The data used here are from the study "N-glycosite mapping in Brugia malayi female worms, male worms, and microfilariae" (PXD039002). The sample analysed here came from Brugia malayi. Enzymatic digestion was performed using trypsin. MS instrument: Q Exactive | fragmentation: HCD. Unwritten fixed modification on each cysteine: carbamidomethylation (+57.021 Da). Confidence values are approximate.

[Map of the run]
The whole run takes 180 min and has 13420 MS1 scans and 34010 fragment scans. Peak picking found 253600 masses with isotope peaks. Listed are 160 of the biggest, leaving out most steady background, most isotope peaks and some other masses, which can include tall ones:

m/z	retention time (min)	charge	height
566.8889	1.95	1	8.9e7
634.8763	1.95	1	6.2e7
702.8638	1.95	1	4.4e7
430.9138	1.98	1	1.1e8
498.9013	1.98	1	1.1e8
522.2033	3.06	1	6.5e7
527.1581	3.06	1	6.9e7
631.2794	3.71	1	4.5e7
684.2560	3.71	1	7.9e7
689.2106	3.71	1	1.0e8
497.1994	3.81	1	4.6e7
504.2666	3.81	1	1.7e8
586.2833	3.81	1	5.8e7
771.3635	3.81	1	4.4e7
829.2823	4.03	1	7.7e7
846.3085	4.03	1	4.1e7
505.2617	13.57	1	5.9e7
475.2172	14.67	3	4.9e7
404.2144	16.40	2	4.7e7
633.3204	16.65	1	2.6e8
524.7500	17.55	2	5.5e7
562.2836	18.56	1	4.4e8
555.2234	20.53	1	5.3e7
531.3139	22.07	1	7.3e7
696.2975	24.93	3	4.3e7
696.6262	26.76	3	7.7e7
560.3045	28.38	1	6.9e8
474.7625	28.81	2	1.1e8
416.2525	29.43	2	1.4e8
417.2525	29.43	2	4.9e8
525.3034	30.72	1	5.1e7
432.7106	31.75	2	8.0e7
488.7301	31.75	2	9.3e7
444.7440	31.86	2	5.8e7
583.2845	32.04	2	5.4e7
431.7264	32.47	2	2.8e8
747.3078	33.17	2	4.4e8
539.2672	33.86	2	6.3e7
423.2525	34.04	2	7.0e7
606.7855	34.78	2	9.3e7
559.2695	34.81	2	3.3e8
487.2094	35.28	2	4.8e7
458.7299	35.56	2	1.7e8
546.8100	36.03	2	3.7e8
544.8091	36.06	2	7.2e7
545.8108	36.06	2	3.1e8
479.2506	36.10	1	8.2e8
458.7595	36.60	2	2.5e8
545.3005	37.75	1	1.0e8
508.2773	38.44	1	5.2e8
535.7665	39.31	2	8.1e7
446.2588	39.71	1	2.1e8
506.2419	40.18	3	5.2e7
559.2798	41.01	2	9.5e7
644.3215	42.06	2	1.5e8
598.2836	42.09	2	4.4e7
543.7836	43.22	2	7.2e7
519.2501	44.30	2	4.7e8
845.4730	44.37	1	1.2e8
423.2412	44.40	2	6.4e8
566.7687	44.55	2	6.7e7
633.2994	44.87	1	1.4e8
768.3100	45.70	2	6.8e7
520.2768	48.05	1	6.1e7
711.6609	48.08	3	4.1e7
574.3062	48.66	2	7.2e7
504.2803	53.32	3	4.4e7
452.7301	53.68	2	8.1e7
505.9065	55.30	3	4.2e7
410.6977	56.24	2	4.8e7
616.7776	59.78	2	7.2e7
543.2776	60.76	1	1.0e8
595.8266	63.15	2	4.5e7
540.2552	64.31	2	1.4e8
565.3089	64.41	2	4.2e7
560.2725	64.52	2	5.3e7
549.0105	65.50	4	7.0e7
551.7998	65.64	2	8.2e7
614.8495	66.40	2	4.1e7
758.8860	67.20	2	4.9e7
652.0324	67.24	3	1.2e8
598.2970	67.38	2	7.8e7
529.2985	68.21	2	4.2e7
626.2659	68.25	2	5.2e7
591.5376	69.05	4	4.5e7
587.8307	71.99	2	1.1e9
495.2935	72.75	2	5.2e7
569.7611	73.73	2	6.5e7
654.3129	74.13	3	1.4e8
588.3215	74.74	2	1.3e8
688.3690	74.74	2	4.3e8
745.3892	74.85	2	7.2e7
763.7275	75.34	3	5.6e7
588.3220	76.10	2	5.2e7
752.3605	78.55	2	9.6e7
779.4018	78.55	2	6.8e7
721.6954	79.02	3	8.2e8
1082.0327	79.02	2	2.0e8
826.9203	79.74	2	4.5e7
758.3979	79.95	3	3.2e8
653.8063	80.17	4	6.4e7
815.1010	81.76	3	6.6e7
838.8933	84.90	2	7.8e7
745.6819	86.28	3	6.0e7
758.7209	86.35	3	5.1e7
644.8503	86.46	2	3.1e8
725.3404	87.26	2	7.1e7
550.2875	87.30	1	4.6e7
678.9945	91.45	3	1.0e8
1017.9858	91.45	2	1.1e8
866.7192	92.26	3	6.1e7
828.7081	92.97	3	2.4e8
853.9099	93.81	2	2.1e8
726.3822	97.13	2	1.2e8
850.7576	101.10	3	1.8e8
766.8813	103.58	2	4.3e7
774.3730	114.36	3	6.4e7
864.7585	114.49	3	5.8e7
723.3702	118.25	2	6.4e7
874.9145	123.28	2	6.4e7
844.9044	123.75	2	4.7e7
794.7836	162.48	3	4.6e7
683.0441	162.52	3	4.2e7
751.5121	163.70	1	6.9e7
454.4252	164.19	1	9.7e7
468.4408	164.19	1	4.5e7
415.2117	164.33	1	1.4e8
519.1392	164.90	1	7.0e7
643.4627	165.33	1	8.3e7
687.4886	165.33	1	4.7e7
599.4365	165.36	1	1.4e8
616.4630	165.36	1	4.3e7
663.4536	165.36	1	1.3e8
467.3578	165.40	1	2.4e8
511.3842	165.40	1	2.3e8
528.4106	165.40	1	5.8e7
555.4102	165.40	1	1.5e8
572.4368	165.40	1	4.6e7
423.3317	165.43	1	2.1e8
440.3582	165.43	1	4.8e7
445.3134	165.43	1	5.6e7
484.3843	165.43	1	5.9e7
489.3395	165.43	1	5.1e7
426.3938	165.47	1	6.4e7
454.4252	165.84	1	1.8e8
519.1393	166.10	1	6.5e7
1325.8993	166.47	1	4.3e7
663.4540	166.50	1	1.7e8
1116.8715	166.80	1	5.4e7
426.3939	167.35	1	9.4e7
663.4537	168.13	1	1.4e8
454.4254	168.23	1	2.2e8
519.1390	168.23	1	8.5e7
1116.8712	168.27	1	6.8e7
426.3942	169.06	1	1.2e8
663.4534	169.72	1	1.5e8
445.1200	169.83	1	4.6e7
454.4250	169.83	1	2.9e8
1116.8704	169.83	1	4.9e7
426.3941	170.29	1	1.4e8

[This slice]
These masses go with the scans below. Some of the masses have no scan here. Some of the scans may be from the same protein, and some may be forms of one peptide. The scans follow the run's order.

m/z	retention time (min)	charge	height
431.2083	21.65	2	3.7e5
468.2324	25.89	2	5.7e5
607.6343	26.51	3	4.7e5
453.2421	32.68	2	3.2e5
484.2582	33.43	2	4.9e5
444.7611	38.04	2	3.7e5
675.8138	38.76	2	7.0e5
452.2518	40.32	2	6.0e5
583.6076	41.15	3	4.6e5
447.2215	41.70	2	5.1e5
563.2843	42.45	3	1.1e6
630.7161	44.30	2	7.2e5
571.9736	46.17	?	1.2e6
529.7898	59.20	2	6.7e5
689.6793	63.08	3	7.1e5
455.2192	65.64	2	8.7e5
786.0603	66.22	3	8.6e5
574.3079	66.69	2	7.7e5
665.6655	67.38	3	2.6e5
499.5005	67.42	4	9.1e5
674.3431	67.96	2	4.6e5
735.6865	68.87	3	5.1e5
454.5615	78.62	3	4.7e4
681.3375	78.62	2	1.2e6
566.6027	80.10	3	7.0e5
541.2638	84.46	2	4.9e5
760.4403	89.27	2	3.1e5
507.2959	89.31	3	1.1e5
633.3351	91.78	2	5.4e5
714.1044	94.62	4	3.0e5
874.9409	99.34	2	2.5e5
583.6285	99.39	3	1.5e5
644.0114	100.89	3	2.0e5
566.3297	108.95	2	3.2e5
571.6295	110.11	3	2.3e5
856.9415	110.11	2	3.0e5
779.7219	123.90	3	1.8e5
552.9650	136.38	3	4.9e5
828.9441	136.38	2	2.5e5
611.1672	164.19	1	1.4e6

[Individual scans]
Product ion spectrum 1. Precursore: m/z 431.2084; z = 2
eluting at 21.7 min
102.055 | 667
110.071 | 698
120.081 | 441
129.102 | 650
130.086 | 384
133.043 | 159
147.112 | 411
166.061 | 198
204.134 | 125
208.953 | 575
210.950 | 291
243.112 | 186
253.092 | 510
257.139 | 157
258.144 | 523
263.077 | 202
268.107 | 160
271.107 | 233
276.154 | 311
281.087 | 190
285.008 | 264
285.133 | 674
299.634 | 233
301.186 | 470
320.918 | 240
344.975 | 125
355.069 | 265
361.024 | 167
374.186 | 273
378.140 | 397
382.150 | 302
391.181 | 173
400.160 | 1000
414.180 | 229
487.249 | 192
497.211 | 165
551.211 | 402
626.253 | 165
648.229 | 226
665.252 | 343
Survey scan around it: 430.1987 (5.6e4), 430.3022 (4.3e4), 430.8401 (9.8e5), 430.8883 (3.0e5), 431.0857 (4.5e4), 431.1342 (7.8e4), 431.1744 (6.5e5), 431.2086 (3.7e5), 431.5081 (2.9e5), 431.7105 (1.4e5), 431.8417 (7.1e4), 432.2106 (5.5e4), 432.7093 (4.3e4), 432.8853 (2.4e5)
Likeliest peptide: NPYDAPGK
Confidence: 90%
Fragment matches:
129.102 y1-H2O
130.086 y1-NH3
147.112 y1
204.134 y2
301.186 y3
374.186 y7++
487.249 y5
Looks chimeric with: FHDPENCDEK, charge 3, m/z 430.84; its peaks: y2 276.154, b2 285.133, y3 391.181, b3 400.160, b4 497.211, y4 551.211, b5 626.253, y5 665.252

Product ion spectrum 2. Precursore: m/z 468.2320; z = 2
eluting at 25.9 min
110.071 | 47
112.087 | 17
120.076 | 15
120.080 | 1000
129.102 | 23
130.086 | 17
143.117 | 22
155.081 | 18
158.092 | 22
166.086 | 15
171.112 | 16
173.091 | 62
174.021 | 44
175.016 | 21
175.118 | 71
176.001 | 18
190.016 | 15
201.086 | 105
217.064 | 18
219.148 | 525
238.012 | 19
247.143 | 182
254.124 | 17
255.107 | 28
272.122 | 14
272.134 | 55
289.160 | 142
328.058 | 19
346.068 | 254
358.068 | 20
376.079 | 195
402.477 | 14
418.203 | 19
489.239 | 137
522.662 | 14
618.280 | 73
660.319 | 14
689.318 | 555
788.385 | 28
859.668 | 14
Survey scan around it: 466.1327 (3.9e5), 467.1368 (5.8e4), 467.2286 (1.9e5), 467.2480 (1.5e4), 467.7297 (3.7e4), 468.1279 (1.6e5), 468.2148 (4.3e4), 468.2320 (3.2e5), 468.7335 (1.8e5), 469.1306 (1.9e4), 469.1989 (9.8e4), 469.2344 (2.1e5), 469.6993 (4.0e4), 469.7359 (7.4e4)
Likeliest peptide: FVAEAENR
Confidence: 99%
Fragment matches:
112.087 imm R-NH3
120.080 imm F
143.117 int(VA-CO)
158.092 y1-NH3
171.112 int(VA)
173.091 int(AE-CO)
175.118 y1
201.086 int(AE)
219.148 a2
247.143 b2
272.122 int(AEA)
272.134 y2-NH3
289.160 y2
418.203 y3
489.239 y4
618.280 y5
689.318 y6
788.385 y7

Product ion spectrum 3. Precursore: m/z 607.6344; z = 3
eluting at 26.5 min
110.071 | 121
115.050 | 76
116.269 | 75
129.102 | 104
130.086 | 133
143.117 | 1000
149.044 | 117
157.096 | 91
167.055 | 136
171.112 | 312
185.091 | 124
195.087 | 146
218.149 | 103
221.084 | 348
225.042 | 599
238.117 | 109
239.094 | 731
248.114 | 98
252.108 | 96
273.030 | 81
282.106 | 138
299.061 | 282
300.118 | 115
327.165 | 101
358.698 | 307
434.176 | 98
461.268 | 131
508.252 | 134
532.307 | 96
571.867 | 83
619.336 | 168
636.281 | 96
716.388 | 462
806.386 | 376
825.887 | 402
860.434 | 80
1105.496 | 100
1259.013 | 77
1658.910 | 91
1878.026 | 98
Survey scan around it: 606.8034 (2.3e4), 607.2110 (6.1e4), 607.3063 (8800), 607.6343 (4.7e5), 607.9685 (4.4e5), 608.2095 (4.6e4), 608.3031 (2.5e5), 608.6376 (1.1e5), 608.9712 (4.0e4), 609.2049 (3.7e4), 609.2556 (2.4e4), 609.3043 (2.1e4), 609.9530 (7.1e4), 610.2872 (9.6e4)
Likeliest peptide: AVNQAGHGAPSDPSAAATAK
Confidence: 90%
Fragment matches:
110.071 imm H
129.102 y1-H2O
130.086 y1-NH3
143.117 a2
157.096 int(PS-CO)
171.112 b2
185.091 int(PS)
195.087 int(GH)
218.149 y2
252.108 int(GHG)
282.106 int(PSD-H2O)
300.118 int(PSD)
327.165 int(PSAA)
358.698 y8++
461.268 y5
508.252 y11++
532.307 y6
619.336 y7
636.281 b14-H2O++
716.388 y8
806.386 b9
825.887 y18++
1105.496 b12

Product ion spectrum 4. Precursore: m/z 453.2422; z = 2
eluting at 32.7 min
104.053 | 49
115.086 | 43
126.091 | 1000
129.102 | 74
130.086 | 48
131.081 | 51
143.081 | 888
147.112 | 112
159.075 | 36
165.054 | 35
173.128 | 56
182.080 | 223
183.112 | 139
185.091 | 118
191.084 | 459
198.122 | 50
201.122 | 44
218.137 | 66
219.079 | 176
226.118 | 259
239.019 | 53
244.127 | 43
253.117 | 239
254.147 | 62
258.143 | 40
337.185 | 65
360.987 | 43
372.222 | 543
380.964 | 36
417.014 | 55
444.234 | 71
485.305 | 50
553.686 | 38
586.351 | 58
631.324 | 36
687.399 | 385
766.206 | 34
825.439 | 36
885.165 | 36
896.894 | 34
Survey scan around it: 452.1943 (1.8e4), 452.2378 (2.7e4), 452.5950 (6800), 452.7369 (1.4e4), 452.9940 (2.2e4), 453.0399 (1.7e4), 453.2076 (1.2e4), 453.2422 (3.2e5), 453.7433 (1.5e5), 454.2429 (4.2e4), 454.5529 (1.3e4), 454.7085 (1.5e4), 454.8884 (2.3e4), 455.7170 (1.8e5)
Likeliest peptide: SMTTLPQK
Confidence: 99%
Fragment matches:
104.053 imm M
129.102 y1-H2O
130.086 y1-NH3
147.112 y1
191.084 a2
219.079 b2
258.143 y2-NH3
372.222 y3
444.234 p-H2O++
485.305 y4
586.351 y5
687.399 y6

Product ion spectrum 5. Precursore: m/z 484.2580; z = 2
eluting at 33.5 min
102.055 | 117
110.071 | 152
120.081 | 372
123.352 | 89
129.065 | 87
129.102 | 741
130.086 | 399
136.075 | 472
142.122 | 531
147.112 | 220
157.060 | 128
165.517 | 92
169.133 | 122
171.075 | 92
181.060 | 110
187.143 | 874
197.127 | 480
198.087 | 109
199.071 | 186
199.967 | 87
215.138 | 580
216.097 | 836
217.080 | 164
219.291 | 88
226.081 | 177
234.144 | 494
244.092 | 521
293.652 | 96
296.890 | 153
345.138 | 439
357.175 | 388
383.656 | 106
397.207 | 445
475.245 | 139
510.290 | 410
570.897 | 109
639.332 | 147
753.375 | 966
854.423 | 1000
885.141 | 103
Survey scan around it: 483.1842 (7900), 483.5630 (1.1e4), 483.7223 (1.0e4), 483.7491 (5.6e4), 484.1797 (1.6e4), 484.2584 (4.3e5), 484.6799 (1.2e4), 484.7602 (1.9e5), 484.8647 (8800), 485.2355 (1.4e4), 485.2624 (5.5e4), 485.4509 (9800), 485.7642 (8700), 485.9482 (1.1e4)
Likeliest peptide: ITNEIYSK
Confidence: 99%
Fragment matches:
102.055 imm E
129.102 y1-H2O
130.086 y1-NH3
136.075 imm Y
147.112 y1
187.143 a2
197.127 b2-H2O
198.087 int(TN-H2O)
215.138 b2
216.097 int(TN)
226.081 int(NE-H2O)
234.144 y2
244.092 int(NE)
345.138 int(TNE)
357.175 int(NEI)
397.207 y3
510.290 y4
639.332 y5
753.375 y6
854.423 y7

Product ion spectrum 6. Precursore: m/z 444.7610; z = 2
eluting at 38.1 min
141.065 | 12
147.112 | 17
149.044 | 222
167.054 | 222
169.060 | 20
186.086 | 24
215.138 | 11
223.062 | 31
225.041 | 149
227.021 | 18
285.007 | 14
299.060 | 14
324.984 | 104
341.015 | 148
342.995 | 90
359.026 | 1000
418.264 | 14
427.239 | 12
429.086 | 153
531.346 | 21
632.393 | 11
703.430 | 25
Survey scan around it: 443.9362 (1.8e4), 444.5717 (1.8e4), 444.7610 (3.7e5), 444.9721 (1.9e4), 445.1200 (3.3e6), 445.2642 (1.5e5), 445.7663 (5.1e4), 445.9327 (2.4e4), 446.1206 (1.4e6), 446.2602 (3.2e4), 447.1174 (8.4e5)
Likeliest peptide: ANATITGLK
Confidence: 90%
Fragment matches:
147.112 y1
169.060 b2-NH3
186.086 b2
418.264 y4
531.346 y5
632.393 y6
703.430 y7

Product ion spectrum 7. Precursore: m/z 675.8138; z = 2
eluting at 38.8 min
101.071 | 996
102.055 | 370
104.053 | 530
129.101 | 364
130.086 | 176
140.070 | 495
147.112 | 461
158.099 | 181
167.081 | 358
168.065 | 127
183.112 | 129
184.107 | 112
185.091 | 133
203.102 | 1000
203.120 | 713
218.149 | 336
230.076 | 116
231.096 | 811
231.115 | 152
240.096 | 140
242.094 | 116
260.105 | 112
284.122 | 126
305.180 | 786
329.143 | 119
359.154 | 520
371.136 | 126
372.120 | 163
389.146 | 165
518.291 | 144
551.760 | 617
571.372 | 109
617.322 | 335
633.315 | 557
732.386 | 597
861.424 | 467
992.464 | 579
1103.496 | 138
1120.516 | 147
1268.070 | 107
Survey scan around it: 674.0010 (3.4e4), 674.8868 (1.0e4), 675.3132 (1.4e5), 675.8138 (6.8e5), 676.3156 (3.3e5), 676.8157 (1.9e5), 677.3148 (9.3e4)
Likeliest peptide: TEQMEVDNVSAK
Confidence: 99%
Fragment matches:
101.071 imm Q
102.055 imm E
104.053 imm M
129.101 y1-H2O
130.086 y1-NH3
147.112 y1
203.102 a2
218.149 y2
230.076 int(DN)
231.096 b2
260.105 int(QM)
305.180 y3
329.143 int(VDN)
359.154 b3
371.136 int(EQM-H2O)
389.146 int(EQM)
518.291 y5
551.760 y10-H2O++
633.315 y6
732.386 y7
861.424 y8
992.464 y9
1103.496 y10-NH3
1120.516 y10

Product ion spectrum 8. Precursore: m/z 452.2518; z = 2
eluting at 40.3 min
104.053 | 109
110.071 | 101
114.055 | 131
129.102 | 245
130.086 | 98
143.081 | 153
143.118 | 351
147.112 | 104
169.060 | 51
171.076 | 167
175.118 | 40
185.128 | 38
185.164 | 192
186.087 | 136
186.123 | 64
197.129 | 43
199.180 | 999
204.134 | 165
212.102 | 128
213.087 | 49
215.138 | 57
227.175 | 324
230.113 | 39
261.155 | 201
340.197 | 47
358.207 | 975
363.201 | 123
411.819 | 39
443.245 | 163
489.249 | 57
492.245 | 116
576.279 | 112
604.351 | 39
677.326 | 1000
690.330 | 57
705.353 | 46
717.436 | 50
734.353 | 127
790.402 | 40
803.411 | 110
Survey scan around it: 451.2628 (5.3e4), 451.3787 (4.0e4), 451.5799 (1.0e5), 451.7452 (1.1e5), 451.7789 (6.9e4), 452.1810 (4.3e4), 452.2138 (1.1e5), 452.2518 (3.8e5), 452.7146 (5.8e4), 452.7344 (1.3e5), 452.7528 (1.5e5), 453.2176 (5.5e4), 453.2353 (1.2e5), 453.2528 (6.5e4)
Likeliest peptide: IITSMPGGK
Confidence: 99%
Fragment matches:
104.053 imm M
129.102 y1-H2O
130.086 y1-NH3
147.112 y1
186.123 y2-H2O
197.129 int(IT-H2O)
199.180 a2
204.134 y2
212.102 int(PGG)
215.138 int(IT)
227.175 b2
261.155 y3
340.197 y4-H2O
358.207 y4
443.245 p-H2O++
489.249 y5
576.279 y6
677.326 y7

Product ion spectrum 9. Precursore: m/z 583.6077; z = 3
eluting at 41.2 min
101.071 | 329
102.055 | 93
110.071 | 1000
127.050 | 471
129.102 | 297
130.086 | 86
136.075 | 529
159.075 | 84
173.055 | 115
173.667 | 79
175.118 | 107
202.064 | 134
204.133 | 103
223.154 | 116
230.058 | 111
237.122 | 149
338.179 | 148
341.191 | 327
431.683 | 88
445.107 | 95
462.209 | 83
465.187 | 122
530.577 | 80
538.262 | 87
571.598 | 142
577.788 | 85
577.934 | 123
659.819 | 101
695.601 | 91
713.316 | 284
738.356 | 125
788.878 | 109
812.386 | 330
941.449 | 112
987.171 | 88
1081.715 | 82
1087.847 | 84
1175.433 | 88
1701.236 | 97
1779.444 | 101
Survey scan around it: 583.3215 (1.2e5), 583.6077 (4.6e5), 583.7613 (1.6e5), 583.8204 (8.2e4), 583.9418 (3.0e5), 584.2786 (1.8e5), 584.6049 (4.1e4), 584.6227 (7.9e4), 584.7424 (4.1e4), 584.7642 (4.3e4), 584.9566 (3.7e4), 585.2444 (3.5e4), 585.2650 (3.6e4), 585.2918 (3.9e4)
Likeliest peptide: GDTGTYTIQVENEHGK
Confidence: 90%
Fragment matches:
101.071 imm Q
102.055 imm E
110.071 imm H
129.102 y1-H2O
130.086 y1-NH3
136.075 imm Y
159.075 int(TG)
173.055 b2
204.133 y2
341.191 y3
462.209 y8-NH3++
577.788 y10++
577.934 p-NH3+++
713.316 y6
738.356 y13++
788.878 y14++
812.386 y7

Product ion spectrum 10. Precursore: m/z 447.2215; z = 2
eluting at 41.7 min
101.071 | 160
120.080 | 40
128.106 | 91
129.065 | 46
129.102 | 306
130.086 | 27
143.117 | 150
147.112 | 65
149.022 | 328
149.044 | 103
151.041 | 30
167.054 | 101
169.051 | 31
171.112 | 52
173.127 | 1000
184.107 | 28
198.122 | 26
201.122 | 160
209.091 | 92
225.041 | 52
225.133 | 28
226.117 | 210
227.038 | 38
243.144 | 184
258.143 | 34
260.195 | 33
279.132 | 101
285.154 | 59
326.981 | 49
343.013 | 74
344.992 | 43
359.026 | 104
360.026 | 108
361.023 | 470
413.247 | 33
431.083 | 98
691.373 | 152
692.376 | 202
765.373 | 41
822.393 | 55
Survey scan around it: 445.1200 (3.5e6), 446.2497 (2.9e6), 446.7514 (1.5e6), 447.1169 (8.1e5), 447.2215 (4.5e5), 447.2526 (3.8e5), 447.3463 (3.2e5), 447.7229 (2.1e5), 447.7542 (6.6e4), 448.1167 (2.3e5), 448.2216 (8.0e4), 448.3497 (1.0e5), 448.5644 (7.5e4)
Likeliest peptide: AGDNFEIK
Confidence: 90%
Fragment matches:
101.071 a2
120.080 imm F
129.065 b2
129.102 y1-H2O
130.086 y1-NH3
147.112 y1
260.195 y2
765.373 y6
822.393 y7

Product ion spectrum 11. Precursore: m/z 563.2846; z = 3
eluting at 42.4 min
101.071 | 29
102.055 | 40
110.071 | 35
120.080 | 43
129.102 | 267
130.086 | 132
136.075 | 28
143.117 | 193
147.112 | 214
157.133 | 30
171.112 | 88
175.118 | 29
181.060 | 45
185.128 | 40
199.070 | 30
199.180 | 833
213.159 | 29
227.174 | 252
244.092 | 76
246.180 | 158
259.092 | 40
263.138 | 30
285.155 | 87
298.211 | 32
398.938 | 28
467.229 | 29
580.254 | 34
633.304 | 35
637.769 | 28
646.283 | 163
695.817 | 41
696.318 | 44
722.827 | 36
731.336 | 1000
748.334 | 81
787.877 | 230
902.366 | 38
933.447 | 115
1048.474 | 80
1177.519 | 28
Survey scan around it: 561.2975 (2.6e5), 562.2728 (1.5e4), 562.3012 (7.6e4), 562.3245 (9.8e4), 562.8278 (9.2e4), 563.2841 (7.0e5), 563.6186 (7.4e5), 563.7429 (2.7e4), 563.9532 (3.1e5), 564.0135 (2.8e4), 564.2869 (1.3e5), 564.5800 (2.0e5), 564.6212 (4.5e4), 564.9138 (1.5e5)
Likeliest peptide: IIAVNEN[+0.9840]GKDEEEVK
Confidence: 99%
Fragment matches:
102.055 imm E
129.102 y1-H2O
130.086 y1-NH3
143.117 int(AV-CO)
147.112 y1
157.133 int(IA-CO)
171.112 int(AV)
185.128 int(IA)
199.180 a2
227.174 b2
244.092 int(NE)
246.180 y2
259.092 int(EE)
285.155 int(AVN)
298.211 b3
467.229 y8++
580.254 y10-H2O++
633.304 y5
637.769 y11-NH3++
646.283 y11++
695.817 y12++
696.318 y12++ isotope
722.827 y13-NH3++
731.336 y13++
748.334 y6
787.877 y14++
933.447 y8
1048.474 y9
1177.519 y10

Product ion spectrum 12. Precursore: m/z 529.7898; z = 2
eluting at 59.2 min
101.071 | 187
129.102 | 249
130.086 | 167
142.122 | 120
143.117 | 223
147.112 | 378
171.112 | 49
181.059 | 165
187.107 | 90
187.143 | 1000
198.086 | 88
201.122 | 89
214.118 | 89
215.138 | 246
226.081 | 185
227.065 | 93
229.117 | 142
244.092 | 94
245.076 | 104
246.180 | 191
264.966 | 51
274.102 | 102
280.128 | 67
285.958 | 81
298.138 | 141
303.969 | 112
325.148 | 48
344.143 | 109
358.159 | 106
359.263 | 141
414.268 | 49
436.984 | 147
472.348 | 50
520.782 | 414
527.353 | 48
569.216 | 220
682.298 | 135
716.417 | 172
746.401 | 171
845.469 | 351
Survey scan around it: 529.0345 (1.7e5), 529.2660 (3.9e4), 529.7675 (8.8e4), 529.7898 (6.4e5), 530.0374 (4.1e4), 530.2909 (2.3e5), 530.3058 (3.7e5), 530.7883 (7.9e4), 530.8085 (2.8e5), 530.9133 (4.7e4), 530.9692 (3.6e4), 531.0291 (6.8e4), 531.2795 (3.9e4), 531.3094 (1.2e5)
Likeliest peptide: QDVEDIIVK
Confidence: 99%
Fragment matches:
101.071 a1
129.102 y1-H2O
130.086 y1-NH3
147.112 y1
226.081 b2-H2O
227.065 b2-NH3
244.092 b2
246.180 y2
325.148 b3-H2O
344.143 int(DVE)
358.159 int(EDI)
359.263 y3
472.348 y4
520.782 p-H2O++
569.216 b5-H2O
682.298 b6-H2O
716.417 y6

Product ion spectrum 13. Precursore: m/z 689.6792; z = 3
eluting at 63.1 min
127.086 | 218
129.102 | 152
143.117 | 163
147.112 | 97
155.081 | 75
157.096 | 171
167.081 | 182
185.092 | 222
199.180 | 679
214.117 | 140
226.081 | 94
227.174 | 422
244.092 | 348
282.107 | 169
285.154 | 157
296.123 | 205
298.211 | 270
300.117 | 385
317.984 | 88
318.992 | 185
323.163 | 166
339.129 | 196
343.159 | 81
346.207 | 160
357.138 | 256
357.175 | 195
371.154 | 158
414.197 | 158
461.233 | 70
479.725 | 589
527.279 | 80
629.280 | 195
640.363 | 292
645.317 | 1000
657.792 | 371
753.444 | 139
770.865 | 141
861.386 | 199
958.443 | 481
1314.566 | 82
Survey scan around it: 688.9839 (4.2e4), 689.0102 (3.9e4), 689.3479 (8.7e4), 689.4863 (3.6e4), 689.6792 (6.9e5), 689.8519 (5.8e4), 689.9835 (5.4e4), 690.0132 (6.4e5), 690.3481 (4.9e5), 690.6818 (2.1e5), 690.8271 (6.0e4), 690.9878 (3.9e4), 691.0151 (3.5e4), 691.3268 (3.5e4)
Likeliest peptide: IIAVNEIGPSDPSEPSDAQK
Confidence: 99%
Fragment matches:
127.086 int(GP-CO)
129.102 y1-H2O
147.112 y1
155.081 int(GP)
157.096 int(PS-CO)
167.081 int(PS-H2O)
185.092 int(PS)
199.180 a2
214.117 int(VN)
226.081 int(NE-H2O)
227.174 b2
244.092 int(NE)
282.107 int(PSD-H2O)
285.154 int(AVN)
298.211 b3
300.117 int(PSD)
323.163 y6++
343.159 int(VNE)
346.207 y3
357.138 int(GPSD)
357.175 int(NEI)
371.154 int(PSDA)
414.197 int(AVNE)
461.233 y4
479.725 y9++
629.280 y12++
640.363 b6
645.317 y6
657.792 y13++
753.444 b7
861.386 y8
958.443 y9
1314.566 y13

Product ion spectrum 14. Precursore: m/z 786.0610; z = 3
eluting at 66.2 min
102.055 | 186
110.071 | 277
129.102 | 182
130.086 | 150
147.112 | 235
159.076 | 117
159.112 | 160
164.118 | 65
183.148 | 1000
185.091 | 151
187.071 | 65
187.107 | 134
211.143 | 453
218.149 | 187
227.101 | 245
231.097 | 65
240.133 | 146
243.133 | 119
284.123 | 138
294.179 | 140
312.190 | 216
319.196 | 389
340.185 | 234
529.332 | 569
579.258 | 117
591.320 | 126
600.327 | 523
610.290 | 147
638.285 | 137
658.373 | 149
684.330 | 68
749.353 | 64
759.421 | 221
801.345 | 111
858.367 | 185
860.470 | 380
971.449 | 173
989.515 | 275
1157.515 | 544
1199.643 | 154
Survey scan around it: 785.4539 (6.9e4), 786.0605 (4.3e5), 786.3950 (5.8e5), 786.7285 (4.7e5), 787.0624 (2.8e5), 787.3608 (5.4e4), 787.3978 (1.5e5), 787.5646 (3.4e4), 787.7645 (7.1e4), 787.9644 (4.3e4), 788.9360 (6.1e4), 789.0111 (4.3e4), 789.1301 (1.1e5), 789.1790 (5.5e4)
Likeliest peptide: VSAENHYGIGEPLETTEPITAK
Confidence: 99%
Fragment matches:
102.055 imm E
110.071 imm H
129.102 y1-H2O
130.086 y1-NH3
147.112 y1
159.076 int(SA)
159.112 a2
183.148 int(PL-CO)
187.071 int(GE)
187.107 b2
211.143 int(PL)
218.149 y2
227.101 int(EP)
231.097 int(ET)
240.133 b3-H2O
243.133 int(LE)
284.123 int(GEP)
294.179 int(PIT-H2O)
312.190 int(PIT)
319.196 y3
340.185 int(EPL)
529.332 y5
579.258 b11++
591.320 y11-H2O++
600.327 y11++
610.290 a6
638.285 b6
658.373 y6
684.330 b13++
759.421 y7
801.345 b7
858.367 b8
860.470 y8
971.449 b9
989.515 y9
1157.515 b11
1199.643 y11

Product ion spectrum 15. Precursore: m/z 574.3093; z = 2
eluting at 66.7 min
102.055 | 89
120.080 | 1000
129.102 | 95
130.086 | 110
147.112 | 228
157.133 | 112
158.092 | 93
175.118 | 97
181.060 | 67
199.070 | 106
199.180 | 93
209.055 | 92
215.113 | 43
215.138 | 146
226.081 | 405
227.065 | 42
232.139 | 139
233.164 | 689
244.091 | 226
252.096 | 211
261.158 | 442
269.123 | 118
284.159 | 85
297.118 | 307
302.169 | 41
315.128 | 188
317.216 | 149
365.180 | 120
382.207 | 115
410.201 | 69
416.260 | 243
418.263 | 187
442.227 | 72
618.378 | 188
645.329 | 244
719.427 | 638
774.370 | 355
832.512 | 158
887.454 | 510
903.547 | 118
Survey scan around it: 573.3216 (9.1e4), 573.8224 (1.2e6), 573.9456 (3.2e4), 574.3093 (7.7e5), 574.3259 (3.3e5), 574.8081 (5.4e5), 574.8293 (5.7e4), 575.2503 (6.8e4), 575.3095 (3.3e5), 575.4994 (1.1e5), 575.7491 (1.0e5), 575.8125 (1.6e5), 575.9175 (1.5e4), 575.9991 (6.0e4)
Likeliest peptide: FLIENDAIGR
Confidence: 99%
Fragment matches:
102.055 imm E
120.080 imm F
158.092 y1-NH3
175.118 y1
215.113 y2-NH3
232.139 y2
233.164 a2
261.158 b2
416.260 y4
645.329 y6
774.370 y7
887.454 y8
Looks chimeric with: ENAITSITGIK, charge 2, m/z 573.82; its peaks: y1 147.112, b2 244.091, b3 315.128, y3 317.216, y4 418.263, y6 618.378, y7 719.427, y8 832.512, y9 903.547

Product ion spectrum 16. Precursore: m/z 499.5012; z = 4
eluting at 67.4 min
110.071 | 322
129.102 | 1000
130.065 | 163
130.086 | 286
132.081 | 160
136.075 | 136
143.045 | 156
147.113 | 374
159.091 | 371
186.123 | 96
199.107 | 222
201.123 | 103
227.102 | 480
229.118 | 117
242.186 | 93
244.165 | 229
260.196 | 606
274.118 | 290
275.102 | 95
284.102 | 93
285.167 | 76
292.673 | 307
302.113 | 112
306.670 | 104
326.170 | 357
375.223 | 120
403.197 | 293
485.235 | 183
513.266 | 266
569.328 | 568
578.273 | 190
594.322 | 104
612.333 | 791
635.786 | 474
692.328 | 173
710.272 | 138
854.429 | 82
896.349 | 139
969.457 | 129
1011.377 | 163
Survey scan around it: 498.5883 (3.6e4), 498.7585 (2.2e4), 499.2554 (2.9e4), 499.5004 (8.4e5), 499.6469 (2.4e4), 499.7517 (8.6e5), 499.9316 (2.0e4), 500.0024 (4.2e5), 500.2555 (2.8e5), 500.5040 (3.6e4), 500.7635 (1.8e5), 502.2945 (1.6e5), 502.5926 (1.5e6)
Likeliest peptide: TGKPEVIDWDNDHIDLK
Confidence: 99%
Fragment matches:
110.071 imm H
129.102 y1-H2O
130.086 y1-NH3
147.113 y1
159.091 imm W
186.123 int(GK)
199.107 int(PE-CO)
201.123 int(EV-CO)
227.102 int(PE)
229.118 int(EV)
242.186 y2-H2O
260.196 y2
274.118 int(DW-CO)
302.113 int(DW)
306.670 b6++
326.170 int(PEV)
375.223 y3
485.235 y8++
513.266 b5
578.273 y9++
594.322 b6-H2O
612.333 b6
635.786 y10++
692.328 y11++
854.429 y7
969.457 y8

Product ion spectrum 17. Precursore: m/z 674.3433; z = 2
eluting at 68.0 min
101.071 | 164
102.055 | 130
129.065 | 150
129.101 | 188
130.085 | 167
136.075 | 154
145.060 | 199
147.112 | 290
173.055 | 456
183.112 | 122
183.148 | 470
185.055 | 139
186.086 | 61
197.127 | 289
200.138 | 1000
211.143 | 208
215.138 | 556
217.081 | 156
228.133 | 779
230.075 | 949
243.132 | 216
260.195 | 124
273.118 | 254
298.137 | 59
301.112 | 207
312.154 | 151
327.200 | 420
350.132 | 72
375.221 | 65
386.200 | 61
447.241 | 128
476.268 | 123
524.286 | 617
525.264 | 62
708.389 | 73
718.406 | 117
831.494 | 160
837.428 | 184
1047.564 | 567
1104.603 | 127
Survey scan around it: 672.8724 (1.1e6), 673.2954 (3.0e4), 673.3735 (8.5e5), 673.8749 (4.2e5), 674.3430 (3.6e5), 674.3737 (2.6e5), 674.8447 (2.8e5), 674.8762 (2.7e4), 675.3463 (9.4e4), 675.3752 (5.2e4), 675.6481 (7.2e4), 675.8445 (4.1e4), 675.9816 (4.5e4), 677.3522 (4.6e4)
Likeliest peptide: DGGAPIEGYIVEK
Confidence: 99%
Fragment matches:
102.055 imm E
129.101 y1-H2O
130.085 y1-NH3
136.075 imm Y
145.060 a2
147.112 y1
173.055 b2
186.086 int(GGA)
230.075 b3
273.118 a4
301.112 b4
350.132 int(EGY)
375.221 y3
524.286 y9++
708.389 y6
837.428 y7
1047.564 y9

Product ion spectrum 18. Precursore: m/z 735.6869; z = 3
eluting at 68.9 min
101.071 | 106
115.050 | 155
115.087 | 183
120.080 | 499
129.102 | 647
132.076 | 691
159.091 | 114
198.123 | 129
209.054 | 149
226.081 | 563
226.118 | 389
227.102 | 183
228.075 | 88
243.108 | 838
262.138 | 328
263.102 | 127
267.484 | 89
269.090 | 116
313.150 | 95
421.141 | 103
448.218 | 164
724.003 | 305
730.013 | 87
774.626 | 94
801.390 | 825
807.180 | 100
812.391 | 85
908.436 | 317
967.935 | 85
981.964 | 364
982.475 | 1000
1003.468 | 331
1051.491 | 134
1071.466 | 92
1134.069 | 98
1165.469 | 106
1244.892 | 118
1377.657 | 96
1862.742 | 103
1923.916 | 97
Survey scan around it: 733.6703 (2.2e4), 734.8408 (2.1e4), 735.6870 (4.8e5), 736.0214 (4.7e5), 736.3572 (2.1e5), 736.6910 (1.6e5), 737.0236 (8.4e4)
Likeliest peptide: NQFDVPQSASKPEITDWDK
Confidence: 90%
Fragment matches:
101.071 imm Q
120.080 imm F
129.102 y1-H2O
159.091 imm W
198.123 int(PQ-CO)
226.081 b2-NH3
226.118 int(PQ)
227.102 int(PE)
243.108 b2
262.138 y2
263.102 int(FD)
313.150 int(PQS)
448.218 y3
730.013 p-NH3+++
801.390 y14++
908.436 y16++
981.964 y17++
1003.468 y8

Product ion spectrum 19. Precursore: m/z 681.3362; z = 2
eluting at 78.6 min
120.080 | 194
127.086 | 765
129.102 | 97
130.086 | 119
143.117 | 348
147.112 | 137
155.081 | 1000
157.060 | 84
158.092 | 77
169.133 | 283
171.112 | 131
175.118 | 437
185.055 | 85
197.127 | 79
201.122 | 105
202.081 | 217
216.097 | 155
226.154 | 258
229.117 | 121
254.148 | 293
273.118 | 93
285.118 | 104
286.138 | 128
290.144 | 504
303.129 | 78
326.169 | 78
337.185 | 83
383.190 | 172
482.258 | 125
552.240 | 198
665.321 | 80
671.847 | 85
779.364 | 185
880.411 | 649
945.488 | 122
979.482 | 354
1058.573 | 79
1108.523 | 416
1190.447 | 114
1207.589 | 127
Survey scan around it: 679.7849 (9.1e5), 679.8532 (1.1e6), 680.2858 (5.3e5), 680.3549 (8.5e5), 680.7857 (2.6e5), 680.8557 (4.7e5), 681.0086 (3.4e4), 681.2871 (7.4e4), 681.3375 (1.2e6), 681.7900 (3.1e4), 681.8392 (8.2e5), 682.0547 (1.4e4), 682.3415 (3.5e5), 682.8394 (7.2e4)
Likeliest peptide: GPVEVTNIFDDR
Confidence: 99%
Fragment matches:
120.080 imm F
127.086 a2
155.081 b2
158.092 y1-NH3
169.133 int(PV-CO)
175.118 y1
197.127 int(PV)
201.122 int(VT)
216.097 int(TN)
226.154 a3
229.117 int(VE)
254.148 b3
273.118 y2-NH3
290.144 y2
326.169 int(PVE)
383.190 b4
482.258 b5
552.240 y4
665.321 y5
779.364 y6
880.411 y7
979.482 y8
1108.523 y9
1207.589 y10

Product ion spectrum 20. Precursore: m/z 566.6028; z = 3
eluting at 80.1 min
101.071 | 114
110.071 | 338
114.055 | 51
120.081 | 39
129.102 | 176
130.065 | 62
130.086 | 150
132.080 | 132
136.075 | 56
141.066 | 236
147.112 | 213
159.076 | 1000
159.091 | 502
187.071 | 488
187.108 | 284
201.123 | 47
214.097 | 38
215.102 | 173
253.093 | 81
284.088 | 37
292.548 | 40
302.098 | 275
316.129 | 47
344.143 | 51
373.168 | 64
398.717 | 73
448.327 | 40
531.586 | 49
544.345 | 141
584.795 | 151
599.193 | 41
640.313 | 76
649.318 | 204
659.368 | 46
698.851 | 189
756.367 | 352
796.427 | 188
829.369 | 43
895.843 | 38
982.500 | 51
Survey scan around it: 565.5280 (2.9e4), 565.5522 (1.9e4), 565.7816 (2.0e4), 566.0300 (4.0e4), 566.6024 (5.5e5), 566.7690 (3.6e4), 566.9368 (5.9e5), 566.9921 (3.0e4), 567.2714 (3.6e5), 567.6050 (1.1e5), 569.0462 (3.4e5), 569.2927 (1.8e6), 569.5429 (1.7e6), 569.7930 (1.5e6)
Likeliest peptide: DADVEWWHDGVQIK
Confidence: 99%
Fragment matches:
101.071 imm Q
110.071 imm H
129.102 y1-H2O
130.086 y1-NH3
147.112 y1
159.076 a2
159.091 imm W
187.071 b2
187.108 int(DV-CO)
215.102 int(DV)
253.093 int(HD)
284.088 b3-H2O
302.098 b3
316.129 int(EW)
344.143 int(DVE)
398.717 y7++
544.345 y5
584.795 y9++
640.313 y10-H2O++
649.318 y10++
659.368 y6
698.851 y11++
756.367 y12++
796.427 y7
982.500 y8

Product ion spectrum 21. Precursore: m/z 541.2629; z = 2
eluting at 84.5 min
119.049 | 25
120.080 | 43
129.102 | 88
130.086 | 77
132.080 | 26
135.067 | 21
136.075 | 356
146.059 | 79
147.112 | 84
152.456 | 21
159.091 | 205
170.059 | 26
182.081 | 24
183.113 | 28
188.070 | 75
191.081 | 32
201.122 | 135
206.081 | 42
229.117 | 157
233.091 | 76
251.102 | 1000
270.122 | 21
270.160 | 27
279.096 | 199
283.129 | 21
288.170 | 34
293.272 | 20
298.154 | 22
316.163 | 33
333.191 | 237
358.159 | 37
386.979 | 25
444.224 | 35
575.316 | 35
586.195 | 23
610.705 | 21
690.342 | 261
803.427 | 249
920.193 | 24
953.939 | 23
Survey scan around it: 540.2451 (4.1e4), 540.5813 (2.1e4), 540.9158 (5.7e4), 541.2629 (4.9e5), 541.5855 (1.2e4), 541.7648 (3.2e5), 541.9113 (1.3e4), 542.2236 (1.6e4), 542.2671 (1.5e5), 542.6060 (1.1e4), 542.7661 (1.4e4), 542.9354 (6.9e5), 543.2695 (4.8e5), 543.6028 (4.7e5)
Likeliest peptide: DYIDLEWK
Confidence: 99%
Fragment matches:
129.102 y1-H2O
130.086 y1-NH3
136.075 imm Y
147.112 y1
159.091 imm W
201.122 int(ID-CO)
229.117 int(ID)
251.102 a2
279.096 b2
316.163 y2-NH3
333.191 y2
358.159 int(DLE)
444.224 y3-H2O
575.316 y4
690.342 y5
803.427 y6

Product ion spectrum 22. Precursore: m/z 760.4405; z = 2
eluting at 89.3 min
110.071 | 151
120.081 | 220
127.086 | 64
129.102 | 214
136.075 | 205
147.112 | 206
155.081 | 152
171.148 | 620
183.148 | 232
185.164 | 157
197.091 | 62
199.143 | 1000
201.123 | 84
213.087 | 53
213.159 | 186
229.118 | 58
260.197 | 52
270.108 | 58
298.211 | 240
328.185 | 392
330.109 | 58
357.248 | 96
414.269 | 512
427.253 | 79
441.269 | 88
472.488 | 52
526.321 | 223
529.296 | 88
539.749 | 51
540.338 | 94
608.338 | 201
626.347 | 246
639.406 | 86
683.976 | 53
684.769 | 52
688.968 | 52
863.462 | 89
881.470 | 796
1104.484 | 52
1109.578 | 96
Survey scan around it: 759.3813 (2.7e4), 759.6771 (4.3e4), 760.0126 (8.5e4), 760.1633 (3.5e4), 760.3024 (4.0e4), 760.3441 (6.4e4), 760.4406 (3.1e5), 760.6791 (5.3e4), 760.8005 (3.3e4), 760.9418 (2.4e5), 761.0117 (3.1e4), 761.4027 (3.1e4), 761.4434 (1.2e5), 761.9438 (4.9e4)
Likeliest peptide: VVVLDIPGTPN[+0.9840]GPLK
Confidence: 99%
Fragment matches:
127.086 int(PG-CO)
129.102 y1-H2O
147.112 y1
155.081 int(PG)
171.148 a2
185.164 int(VL-CO)
199.143 b2
201.123 int(LD-CO)
213.087 int(PN[+0.9840])
213.159 int(VL)
229.118 int(LD)
260.197 y2
270.108 int(PN[+0.9840]G)
298.211 b3
328.185 int(VLD)
357.248 y3
414.269 y4
427.253 int(VVLD)
441.269 int(VLDI)
526.321 b5
529.296 y5
626.347 y6
639.406 b6
863.462 y9-H2O
881.470 y9
1109.578 y11

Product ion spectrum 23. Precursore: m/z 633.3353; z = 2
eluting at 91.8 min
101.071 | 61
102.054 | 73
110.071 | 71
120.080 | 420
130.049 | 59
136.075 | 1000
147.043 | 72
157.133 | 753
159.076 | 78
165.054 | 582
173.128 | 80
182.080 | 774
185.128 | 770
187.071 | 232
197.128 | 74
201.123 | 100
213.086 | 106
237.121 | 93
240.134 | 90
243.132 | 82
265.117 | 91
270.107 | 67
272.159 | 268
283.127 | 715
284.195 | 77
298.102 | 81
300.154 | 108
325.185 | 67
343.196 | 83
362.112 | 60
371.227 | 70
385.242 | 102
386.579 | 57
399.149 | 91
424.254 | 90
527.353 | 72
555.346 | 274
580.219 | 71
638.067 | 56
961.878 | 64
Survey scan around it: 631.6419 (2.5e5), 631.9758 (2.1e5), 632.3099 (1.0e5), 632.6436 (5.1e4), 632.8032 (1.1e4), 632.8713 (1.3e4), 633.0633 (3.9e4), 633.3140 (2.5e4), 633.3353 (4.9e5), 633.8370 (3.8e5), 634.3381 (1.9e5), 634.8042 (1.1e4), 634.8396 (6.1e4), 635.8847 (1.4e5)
Likeliest peptide: AIVTGLIEGETY
Confidence: 99%
Fragment matches:
102.054 imm E
136.075 imm Y
157.133 a2
159.076 int(TG)
173.128 int(VT-CO)
182.080 y1
185.128 b2
187.071 int(EG)
201.123 int(VT)
243.132 int(IE)
265.117 y2-H2O
272.159 int(TGL)
283.127 y2
284.195 b3
300.154 int(IEG)
371.227 int(IVTG)
385.242 b4
424.254 b5-H2O
527.353 a6
555.346 b6
580.219 y5-H2O

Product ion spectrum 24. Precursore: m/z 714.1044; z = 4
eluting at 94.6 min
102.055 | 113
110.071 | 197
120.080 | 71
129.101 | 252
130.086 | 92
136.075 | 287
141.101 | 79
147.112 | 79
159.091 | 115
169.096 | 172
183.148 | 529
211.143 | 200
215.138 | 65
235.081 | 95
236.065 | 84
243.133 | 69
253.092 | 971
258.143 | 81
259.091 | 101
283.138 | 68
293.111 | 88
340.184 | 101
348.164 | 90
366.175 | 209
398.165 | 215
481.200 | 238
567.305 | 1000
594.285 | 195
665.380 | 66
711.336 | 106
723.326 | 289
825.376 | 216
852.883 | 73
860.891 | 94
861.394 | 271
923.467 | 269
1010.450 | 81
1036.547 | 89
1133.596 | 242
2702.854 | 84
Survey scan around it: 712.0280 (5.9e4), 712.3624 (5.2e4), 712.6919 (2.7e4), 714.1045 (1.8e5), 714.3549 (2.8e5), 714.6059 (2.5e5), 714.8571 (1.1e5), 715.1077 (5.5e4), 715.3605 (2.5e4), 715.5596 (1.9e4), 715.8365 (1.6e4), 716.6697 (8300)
Likeliest peptide: DHIDLEWTKPANDGGAPIEEYLIEK
Confidence: 99%
Fragment matches:
102.055 imm E
110.071 imm H
129.101 y1-H2O
130.086 y1-NH3
136.075 imm Y
141.101 int(PA-CO)
147.112 y1
159.091 imm W
169.096 int(PA)
183.148 int(PI-CO)
211.143 int(PI)
215.138 int(LE-CO)
235.081 b2-H2O
243.133 int(LE)
253.092 b2
258.143 y2-H2O
259.091 int(EE)
283.138 int(PAN)
293.111 int(EY)
340.184 int(PIE)
348.164 b3-H2O
366.175 b3
398.165 int(PAND)
481.200 b4
567.305 y9++
594.285 b5
665.380 y5
723.326 b6
825.376 b15++
860.891 b16++
923.467 y7
1010.450 b8
1036.547 y8
1133.596 y9

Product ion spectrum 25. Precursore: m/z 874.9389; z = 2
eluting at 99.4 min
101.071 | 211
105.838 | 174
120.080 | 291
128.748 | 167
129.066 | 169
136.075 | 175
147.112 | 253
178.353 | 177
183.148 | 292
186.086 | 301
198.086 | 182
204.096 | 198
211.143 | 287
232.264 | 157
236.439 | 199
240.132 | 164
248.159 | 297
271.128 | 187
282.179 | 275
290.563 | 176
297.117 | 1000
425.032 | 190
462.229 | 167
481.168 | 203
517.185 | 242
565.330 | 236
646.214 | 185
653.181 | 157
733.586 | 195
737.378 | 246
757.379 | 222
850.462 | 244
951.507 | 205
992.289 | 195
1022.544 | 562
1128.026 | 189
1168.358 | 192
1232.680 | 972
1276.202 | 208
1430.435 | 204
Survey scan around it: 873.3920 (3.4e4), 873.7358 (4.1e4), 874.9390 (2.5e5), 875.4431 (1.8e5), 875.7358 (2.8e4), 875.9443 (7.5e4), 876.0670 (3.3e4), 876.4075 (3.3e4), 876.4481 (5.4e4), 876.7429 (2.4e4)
Likeliest peptide: EGQSDPLATIGDGFLTK
Confidence: 99%
Fragment matches:
101.071 imm Q
120.080 imm F
147.112 y1
183.148 int(PL-CO)
186.086 int(GQ)
211.143 int(PL)
248.159 y2
282.179 int(PLA)
297.117 b3-H2O
517.185 b5
565.330 y5
737.378 y7
850.462 y8
951.507 y9
1022.544 y10
1232.680 y12

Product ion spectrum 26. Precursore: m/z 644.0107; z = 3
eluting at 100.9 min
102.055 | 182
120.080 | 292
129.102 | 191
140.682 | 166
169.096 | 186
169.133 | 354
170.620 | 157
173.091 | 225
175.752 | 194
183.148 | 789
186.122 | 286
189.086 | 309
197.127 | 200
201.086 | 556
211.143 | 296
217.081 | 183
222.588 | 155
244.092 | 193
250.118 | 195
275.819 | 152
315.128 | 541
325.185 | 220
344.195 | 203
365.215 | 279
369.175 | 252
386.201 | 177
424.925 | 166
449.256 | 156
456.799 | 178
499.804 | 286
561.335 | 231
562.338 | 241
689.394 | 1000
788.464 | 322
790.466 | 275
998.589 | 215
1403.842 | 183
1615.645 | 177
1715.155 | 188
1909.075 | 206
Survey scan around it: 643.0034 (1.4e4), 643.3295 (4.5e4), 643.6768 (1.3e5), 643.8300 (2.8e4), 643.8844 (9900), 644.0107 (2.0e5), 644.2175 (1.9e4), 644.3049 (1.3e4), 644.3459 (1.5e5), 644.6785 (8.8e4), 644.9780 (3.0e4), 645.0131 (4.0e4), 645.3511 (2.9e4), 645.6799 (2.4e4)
Likeliest peptide: AENVMGLSEPLVGAPVFAK with an M+1 precursor
Confidence: 90%
Fragment matches:
102.055 imm E
120.080 imm F
129.102 y1-H2O
173.091 a2
201.086 b2
315.128 b3
325.185 int(VGAP)
344.195 int(PVF)
365.215 y3
499.804 y10++
561.335 y5
562.338 y5 isotope
689.394 y7
788.464 y8
998.589 y10

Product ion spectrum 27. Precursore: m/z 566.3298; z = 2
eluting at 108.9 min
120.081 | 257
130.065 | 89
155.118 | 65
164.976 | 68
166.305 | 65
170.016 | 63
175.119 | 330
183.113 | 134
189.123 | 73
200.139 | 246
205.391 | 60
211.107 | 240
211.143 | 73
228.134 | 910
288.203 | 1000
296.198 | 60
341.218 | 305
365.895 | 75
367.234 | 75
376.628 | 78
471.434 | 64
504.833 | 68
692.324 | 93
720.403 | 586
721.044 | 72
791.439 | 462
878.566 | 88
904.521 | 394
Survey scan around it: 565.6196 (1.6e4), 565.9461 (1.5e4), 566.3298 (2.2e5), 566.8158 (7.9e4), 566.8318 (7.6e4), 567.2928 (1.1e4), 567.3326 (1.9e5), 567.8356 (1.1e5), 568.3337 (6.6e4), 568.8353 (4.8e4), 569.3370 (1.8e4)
Likeliest peptide: INLAGLFDIR
Confidence: 99%
Fragment matches:
120.081 imm F
175.119 y1
200.139 a2
211.107 b2-NH3
228.134 b2
288.203 y2
341.218 b3
720.403 y6
791.439 y7
904.521 y8

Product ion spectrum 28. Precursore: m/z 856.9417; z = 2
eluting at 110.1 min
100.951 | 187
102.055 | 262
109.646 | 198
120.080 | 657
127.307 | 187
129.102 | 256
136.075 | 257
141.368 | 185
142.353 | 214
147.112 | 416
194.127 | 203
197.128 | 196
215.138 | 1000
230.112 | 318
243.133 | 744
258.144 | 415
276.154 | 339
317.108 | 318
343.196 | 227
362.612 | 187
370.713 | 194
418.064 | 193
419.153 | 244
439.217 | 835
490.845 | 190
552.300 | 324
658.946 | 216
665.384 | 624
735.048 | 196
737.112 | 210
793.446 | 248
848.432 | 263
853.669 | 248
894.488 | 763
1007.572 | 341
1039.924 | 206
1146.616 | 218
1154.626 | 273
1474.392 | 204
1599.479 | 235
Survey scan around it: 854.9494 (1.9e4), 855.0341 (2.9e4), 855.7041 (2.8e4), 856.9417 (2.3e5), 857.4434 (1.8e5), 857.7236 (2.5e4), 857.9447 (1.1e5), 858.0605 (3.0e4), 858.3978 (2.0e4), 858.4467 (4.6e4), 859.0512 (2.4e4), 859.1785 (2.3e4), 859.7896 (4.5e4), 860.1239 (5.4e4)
Likeliest peptide: LESNDFLTQLLYEK
Confidence: 99%
Fragment matches:
102.055 imm E
120.080 imm F
129.102 y1-H2O
136.075 imm Y
147.112 y1
215.138 a2
230.112 int(TQ)
243.133 b2
258.144 y2-H2O
276.154 y2
317.108 int(SND)
343.196 int(LTQ)
439.217 y3
552.300 y4
665.384 y5
793.446 y6
894.488 y7
1007.572 y8

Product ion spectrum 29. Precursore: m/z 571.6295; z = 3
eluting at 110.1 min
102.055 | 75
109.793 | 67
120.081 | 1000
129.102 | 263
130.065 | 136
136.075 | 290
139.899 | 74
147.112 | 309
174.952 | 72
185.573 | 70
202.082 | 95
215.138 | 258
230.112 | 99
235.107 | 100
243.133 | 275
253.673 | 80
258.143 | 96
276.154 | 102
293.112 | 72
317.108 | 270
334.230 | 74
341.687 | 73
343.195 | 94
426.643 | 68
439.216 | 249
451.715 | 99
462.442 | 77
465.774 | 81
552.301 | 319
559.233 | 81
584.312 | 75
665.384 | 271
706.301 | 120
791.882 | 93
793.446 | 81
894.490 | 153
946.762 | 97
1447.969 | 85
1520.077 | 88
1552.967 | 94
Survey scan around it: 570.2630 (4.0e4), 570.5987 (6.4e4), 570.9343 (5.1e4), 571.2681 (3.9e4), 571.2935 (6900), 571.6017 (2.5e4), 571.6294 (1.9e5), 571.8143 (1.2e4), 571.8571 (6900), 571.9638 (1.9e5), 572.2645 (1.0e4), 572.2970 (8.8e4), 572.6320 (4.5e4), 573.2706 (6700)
The same neutral mass as scan 28, in a different charge state and at about the same time. Shared peaks include that scan's b2, y1, y2, y3, y4, y5, y6 and y7.
Likeliest peptide: LESNDFLTQLLYEK
Confidence: 99%
Fragment matches:
102.055 imm E
120.081 imm F
129.102 y1-H2O
136.075 imm Y
147.112 y1
202.082 int(SN)
215.138 a2
230.112 int(TQ)
243.133 b2
258.143 y2-H2O
276.154 y2
293.112 int(YE)
317.108 int(SND)
343.195 int(LTQ)
439.216 y3
552.301 y4
559.233 b5
665.384 y5
706.301 b6
791.882 y13-NH3++
793.446 y6
894.490 y7

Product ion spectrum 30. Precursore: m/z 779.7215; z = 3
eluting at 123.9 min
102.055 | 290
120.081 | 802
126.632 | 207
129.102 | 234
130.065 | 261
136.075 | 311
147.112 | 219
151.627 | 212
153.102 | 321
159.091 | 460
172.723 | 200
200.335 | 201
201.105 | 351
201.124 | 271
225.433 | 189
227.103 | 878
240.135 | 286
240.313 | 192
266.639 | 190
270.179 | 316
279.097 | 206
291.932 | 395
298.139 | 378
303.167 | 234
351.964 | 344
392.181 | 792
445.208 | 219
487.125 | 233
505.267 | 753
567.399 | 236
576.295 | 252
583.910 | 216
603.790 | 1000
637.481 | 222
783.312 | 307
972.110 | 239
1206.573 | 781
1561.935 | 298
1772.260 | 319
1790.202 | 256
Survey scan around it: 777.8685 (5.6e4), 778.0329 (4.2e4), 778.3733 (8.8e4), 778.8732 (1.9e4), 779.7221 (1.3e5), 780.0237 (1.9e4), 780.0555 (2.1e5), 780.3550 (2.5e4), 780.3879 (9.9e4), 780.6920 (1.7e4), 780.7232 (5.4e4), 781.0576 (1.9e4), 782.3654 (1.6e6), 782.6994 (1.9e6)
Likeliest peptide: YDLIIVGEPMPEAFWTVNDK
Confidence: 90%
Fragment matches:
102.055 imm E
120.081 imm F
129.102 y1-H2O
136.075 imm Y
147.112 y1
159.091 imm W
270.179 int(IVG)
279.097 b2
298.139 int(PEA)
392.181 b3
445.208 int(PEAF)
505.267 b4
576.295 y5
603.790 y10++
1206.573 y10

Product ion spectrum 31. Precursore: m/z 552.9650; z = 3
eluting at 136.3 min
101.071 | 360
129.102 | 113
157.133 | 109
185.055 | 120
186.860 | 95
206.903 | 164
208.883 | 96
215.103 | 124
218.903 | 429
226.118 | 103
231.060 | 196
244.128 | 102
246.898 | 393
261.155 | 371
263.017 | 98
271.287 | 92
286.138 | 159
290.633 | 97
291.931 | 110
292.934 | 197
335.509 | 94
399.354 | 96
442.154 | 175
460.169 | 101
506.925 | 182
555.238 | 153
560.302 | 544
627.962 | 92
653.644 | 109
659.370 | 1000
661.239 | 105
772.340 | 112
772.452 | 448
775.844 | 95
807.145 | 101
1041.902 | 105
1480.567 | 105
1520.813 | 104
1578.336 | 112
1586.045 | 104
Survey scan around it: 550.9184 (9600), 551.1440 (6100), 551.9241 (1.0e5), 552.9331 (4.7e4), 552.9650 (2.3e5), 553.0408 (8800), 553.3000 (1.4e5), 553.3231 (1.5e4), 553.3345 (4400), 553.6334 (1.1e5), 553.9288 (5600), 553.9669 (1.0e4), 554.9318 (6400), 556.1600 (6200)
Likeliest peptide: DDQTLAQLIVDALNK
Confidence: 99%
Fragment matches:
101.071 imm Q
129.102 y1-H2O
215.103 int(VD)
231.060 b2
244.128 y2-NH3
261.155 y2
286.138 int(VDA)
442.154 b4-H2O
460.169 b4
555.238 b5-H2O
560.302 y5
659.370 y6
772.340 b7
772.452 y7

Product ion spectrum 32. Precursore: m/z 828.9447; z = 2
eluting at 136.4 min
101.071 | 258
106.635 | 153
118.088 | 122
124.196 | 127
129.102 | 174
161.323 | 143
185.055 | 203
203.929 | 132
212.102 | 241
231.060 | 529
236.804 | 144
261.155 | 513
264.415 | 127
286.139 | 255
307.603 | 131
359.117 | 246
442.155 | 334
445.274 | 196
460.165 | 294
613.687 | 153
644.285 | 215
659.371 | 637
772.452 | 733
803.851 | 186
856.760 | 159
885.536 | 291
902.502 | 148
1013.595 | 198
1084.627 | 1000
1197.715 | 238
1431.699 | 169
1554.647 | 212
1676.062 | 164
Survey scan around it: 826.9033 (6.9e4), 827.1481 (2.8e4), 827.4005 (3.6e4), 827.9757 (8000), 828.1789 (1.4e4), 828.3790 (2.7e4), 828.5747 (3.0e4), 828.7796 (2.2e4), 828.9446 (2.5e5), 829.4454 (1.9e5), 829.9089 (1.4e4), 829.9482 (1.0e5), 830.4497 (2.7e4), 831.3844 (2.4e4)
Same neutral mass as scan 31, at another charge and at about the same time. The peaks in common include scan 31's b2, b4, y2, y6 and y7.
Likeliest peptide: DDQTLAQLIVDALNK
Confidence: 99%
Fragment matches:
101.071 imm Q
129.102 y1-H2O
231.060 b2
261.155 y2
286.139 int(VDA)
359.117 b3
442.155 b4-H2O
445.274 y4
460.165 b4
644.285 b6
659.371 y6
772.452 y7
885.536 y8
1013.595 y9
1084.627 y10
1197.715 y11

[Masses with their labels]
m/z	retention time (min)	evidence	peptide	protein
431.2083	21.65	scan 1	NPYDAPGK	bma-unc-22
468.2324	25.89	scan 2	FVAEAENR	bma-unc-22
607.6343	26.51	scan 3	AVNQAGHGAPSDPSAAATAK	bma-unc-22
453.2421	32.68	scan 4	SMTTLPQK	bma-unc-22
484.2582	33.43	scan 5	ITNEIYSK	bma-unc-22
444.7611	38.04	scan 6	ANATITGLK	bma-unc-22
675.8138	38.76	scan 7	TEQMEVDNVSAK	bma-unc-22
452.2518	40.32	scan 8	IITSMPGGK	bma-unc-22
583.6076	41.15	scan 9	GDTGTYTIQVENEHGK	bma-unc-22
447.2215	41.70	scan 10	AGDNFEIK	bma-unc-22
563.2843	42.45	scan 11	IIAVNEN[+0.9840]GKDEEEVK	bma-unc-22
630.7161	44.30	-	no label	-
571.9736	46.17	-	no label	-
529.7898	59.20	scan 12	QDVEDIIVK	bma-unc-22
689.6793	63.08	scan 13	IIAVNEIGPSDPSEPSDAQK	bma-unc-22
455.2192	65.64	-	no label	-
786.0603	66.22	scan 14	VSAENHYGIGEPLETTEPITAK	bma-unc-22
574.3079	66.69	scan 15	FLIENDAIGR	bma-unc-22
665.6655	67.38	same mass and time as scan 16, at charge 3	TGKPEVIDWDNDHIDLK	bma-unc-22
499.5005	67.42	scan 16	TGKPEVIDWDNDHIDLK	bma-unc-22
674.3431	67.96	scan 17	DGGAPIEGYIVEK	bma-unc-22
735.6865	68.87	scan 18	NQFDVPQSASKPEITDWDK	bma-unc-22
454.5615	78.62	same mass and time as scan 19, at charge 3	GPVEVTNIFDDR	bma-unc-22
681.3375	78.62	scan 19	GPVEVTNIFDDR	bma-unc-22
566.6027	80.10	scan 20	DADVEWWHDGVQIK	bma-unc-22
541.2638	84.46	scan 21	DYIDLEWK	bma-unc-22
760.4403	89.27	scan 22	VVVLDIPGTPN[+0.9840]GPLK	bma-unc-22
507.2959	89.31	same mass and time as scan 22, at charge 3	VVVLDIPGTPN[+0.9840]GPLK	bma-unc-22
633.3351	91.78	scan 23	AIVTGLIEGETY	bma-unc-22
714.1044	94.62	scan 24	DHIDLEWTKPANDGGAPIEEYLIEK	bma-unc-22
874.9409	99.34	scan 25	EGQSDPLATIGDGFLTK	bma-unc-22
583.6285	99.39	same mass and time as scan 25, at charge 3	EGQSDPLATIGDGFLTK	bma-unc-22
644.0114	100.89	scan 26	AENVMGLSEPLVGAPVFAK with an M+1 precursor	bma-unc-22
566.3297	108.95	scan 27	INLAGLFDIR	bma-unc-22
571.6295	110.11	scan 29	LESNDFLTQLLYEK	bma-unc-22
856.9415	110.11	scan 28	LESNDFLTQLLYEK	bma-unc-22
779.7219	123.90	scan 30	YDLIIVGEPMPEAFWTVNDK	bma-unc-22
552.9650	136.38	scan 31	DDQTLAQLIVDALNK	bma-unc-22
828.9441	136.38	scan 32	DDQTLAQLIVDALNK	bma-unc-22
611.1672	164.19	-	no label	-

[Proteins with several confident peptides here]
- Scans 1, 2, 3, 4, 5, 6, 7, 8, 9, 10, 11, 12, 13, 14, 15, 16, 17, 18, 19, 20, 21, 22, 23, 24, 25, 26, 27, 28, 29, 30, 31 and 32: 30 peptides of non-specific serine/threonine protein kinase (bma-unc-22, A0A0K0JSP5). These scans cover residues 293-304, 307-314, 865-874, 894-901, 938-951, 957-964, 987-1001, 1038-1046, 1416-1435, 1648-1656, 2161-2177, 2287-2295, 2379-2390, 2488-2512, 2766-2790, 3240-3269, 3374-3381, 3462-3471, 3526-3541, 3648-3666, 3727-3746, 4026-4045, 4217-4235, 4300-4311, 4368-4380, 4457-4464, 4611-4632 and 4789-4802 of its 6796 residues.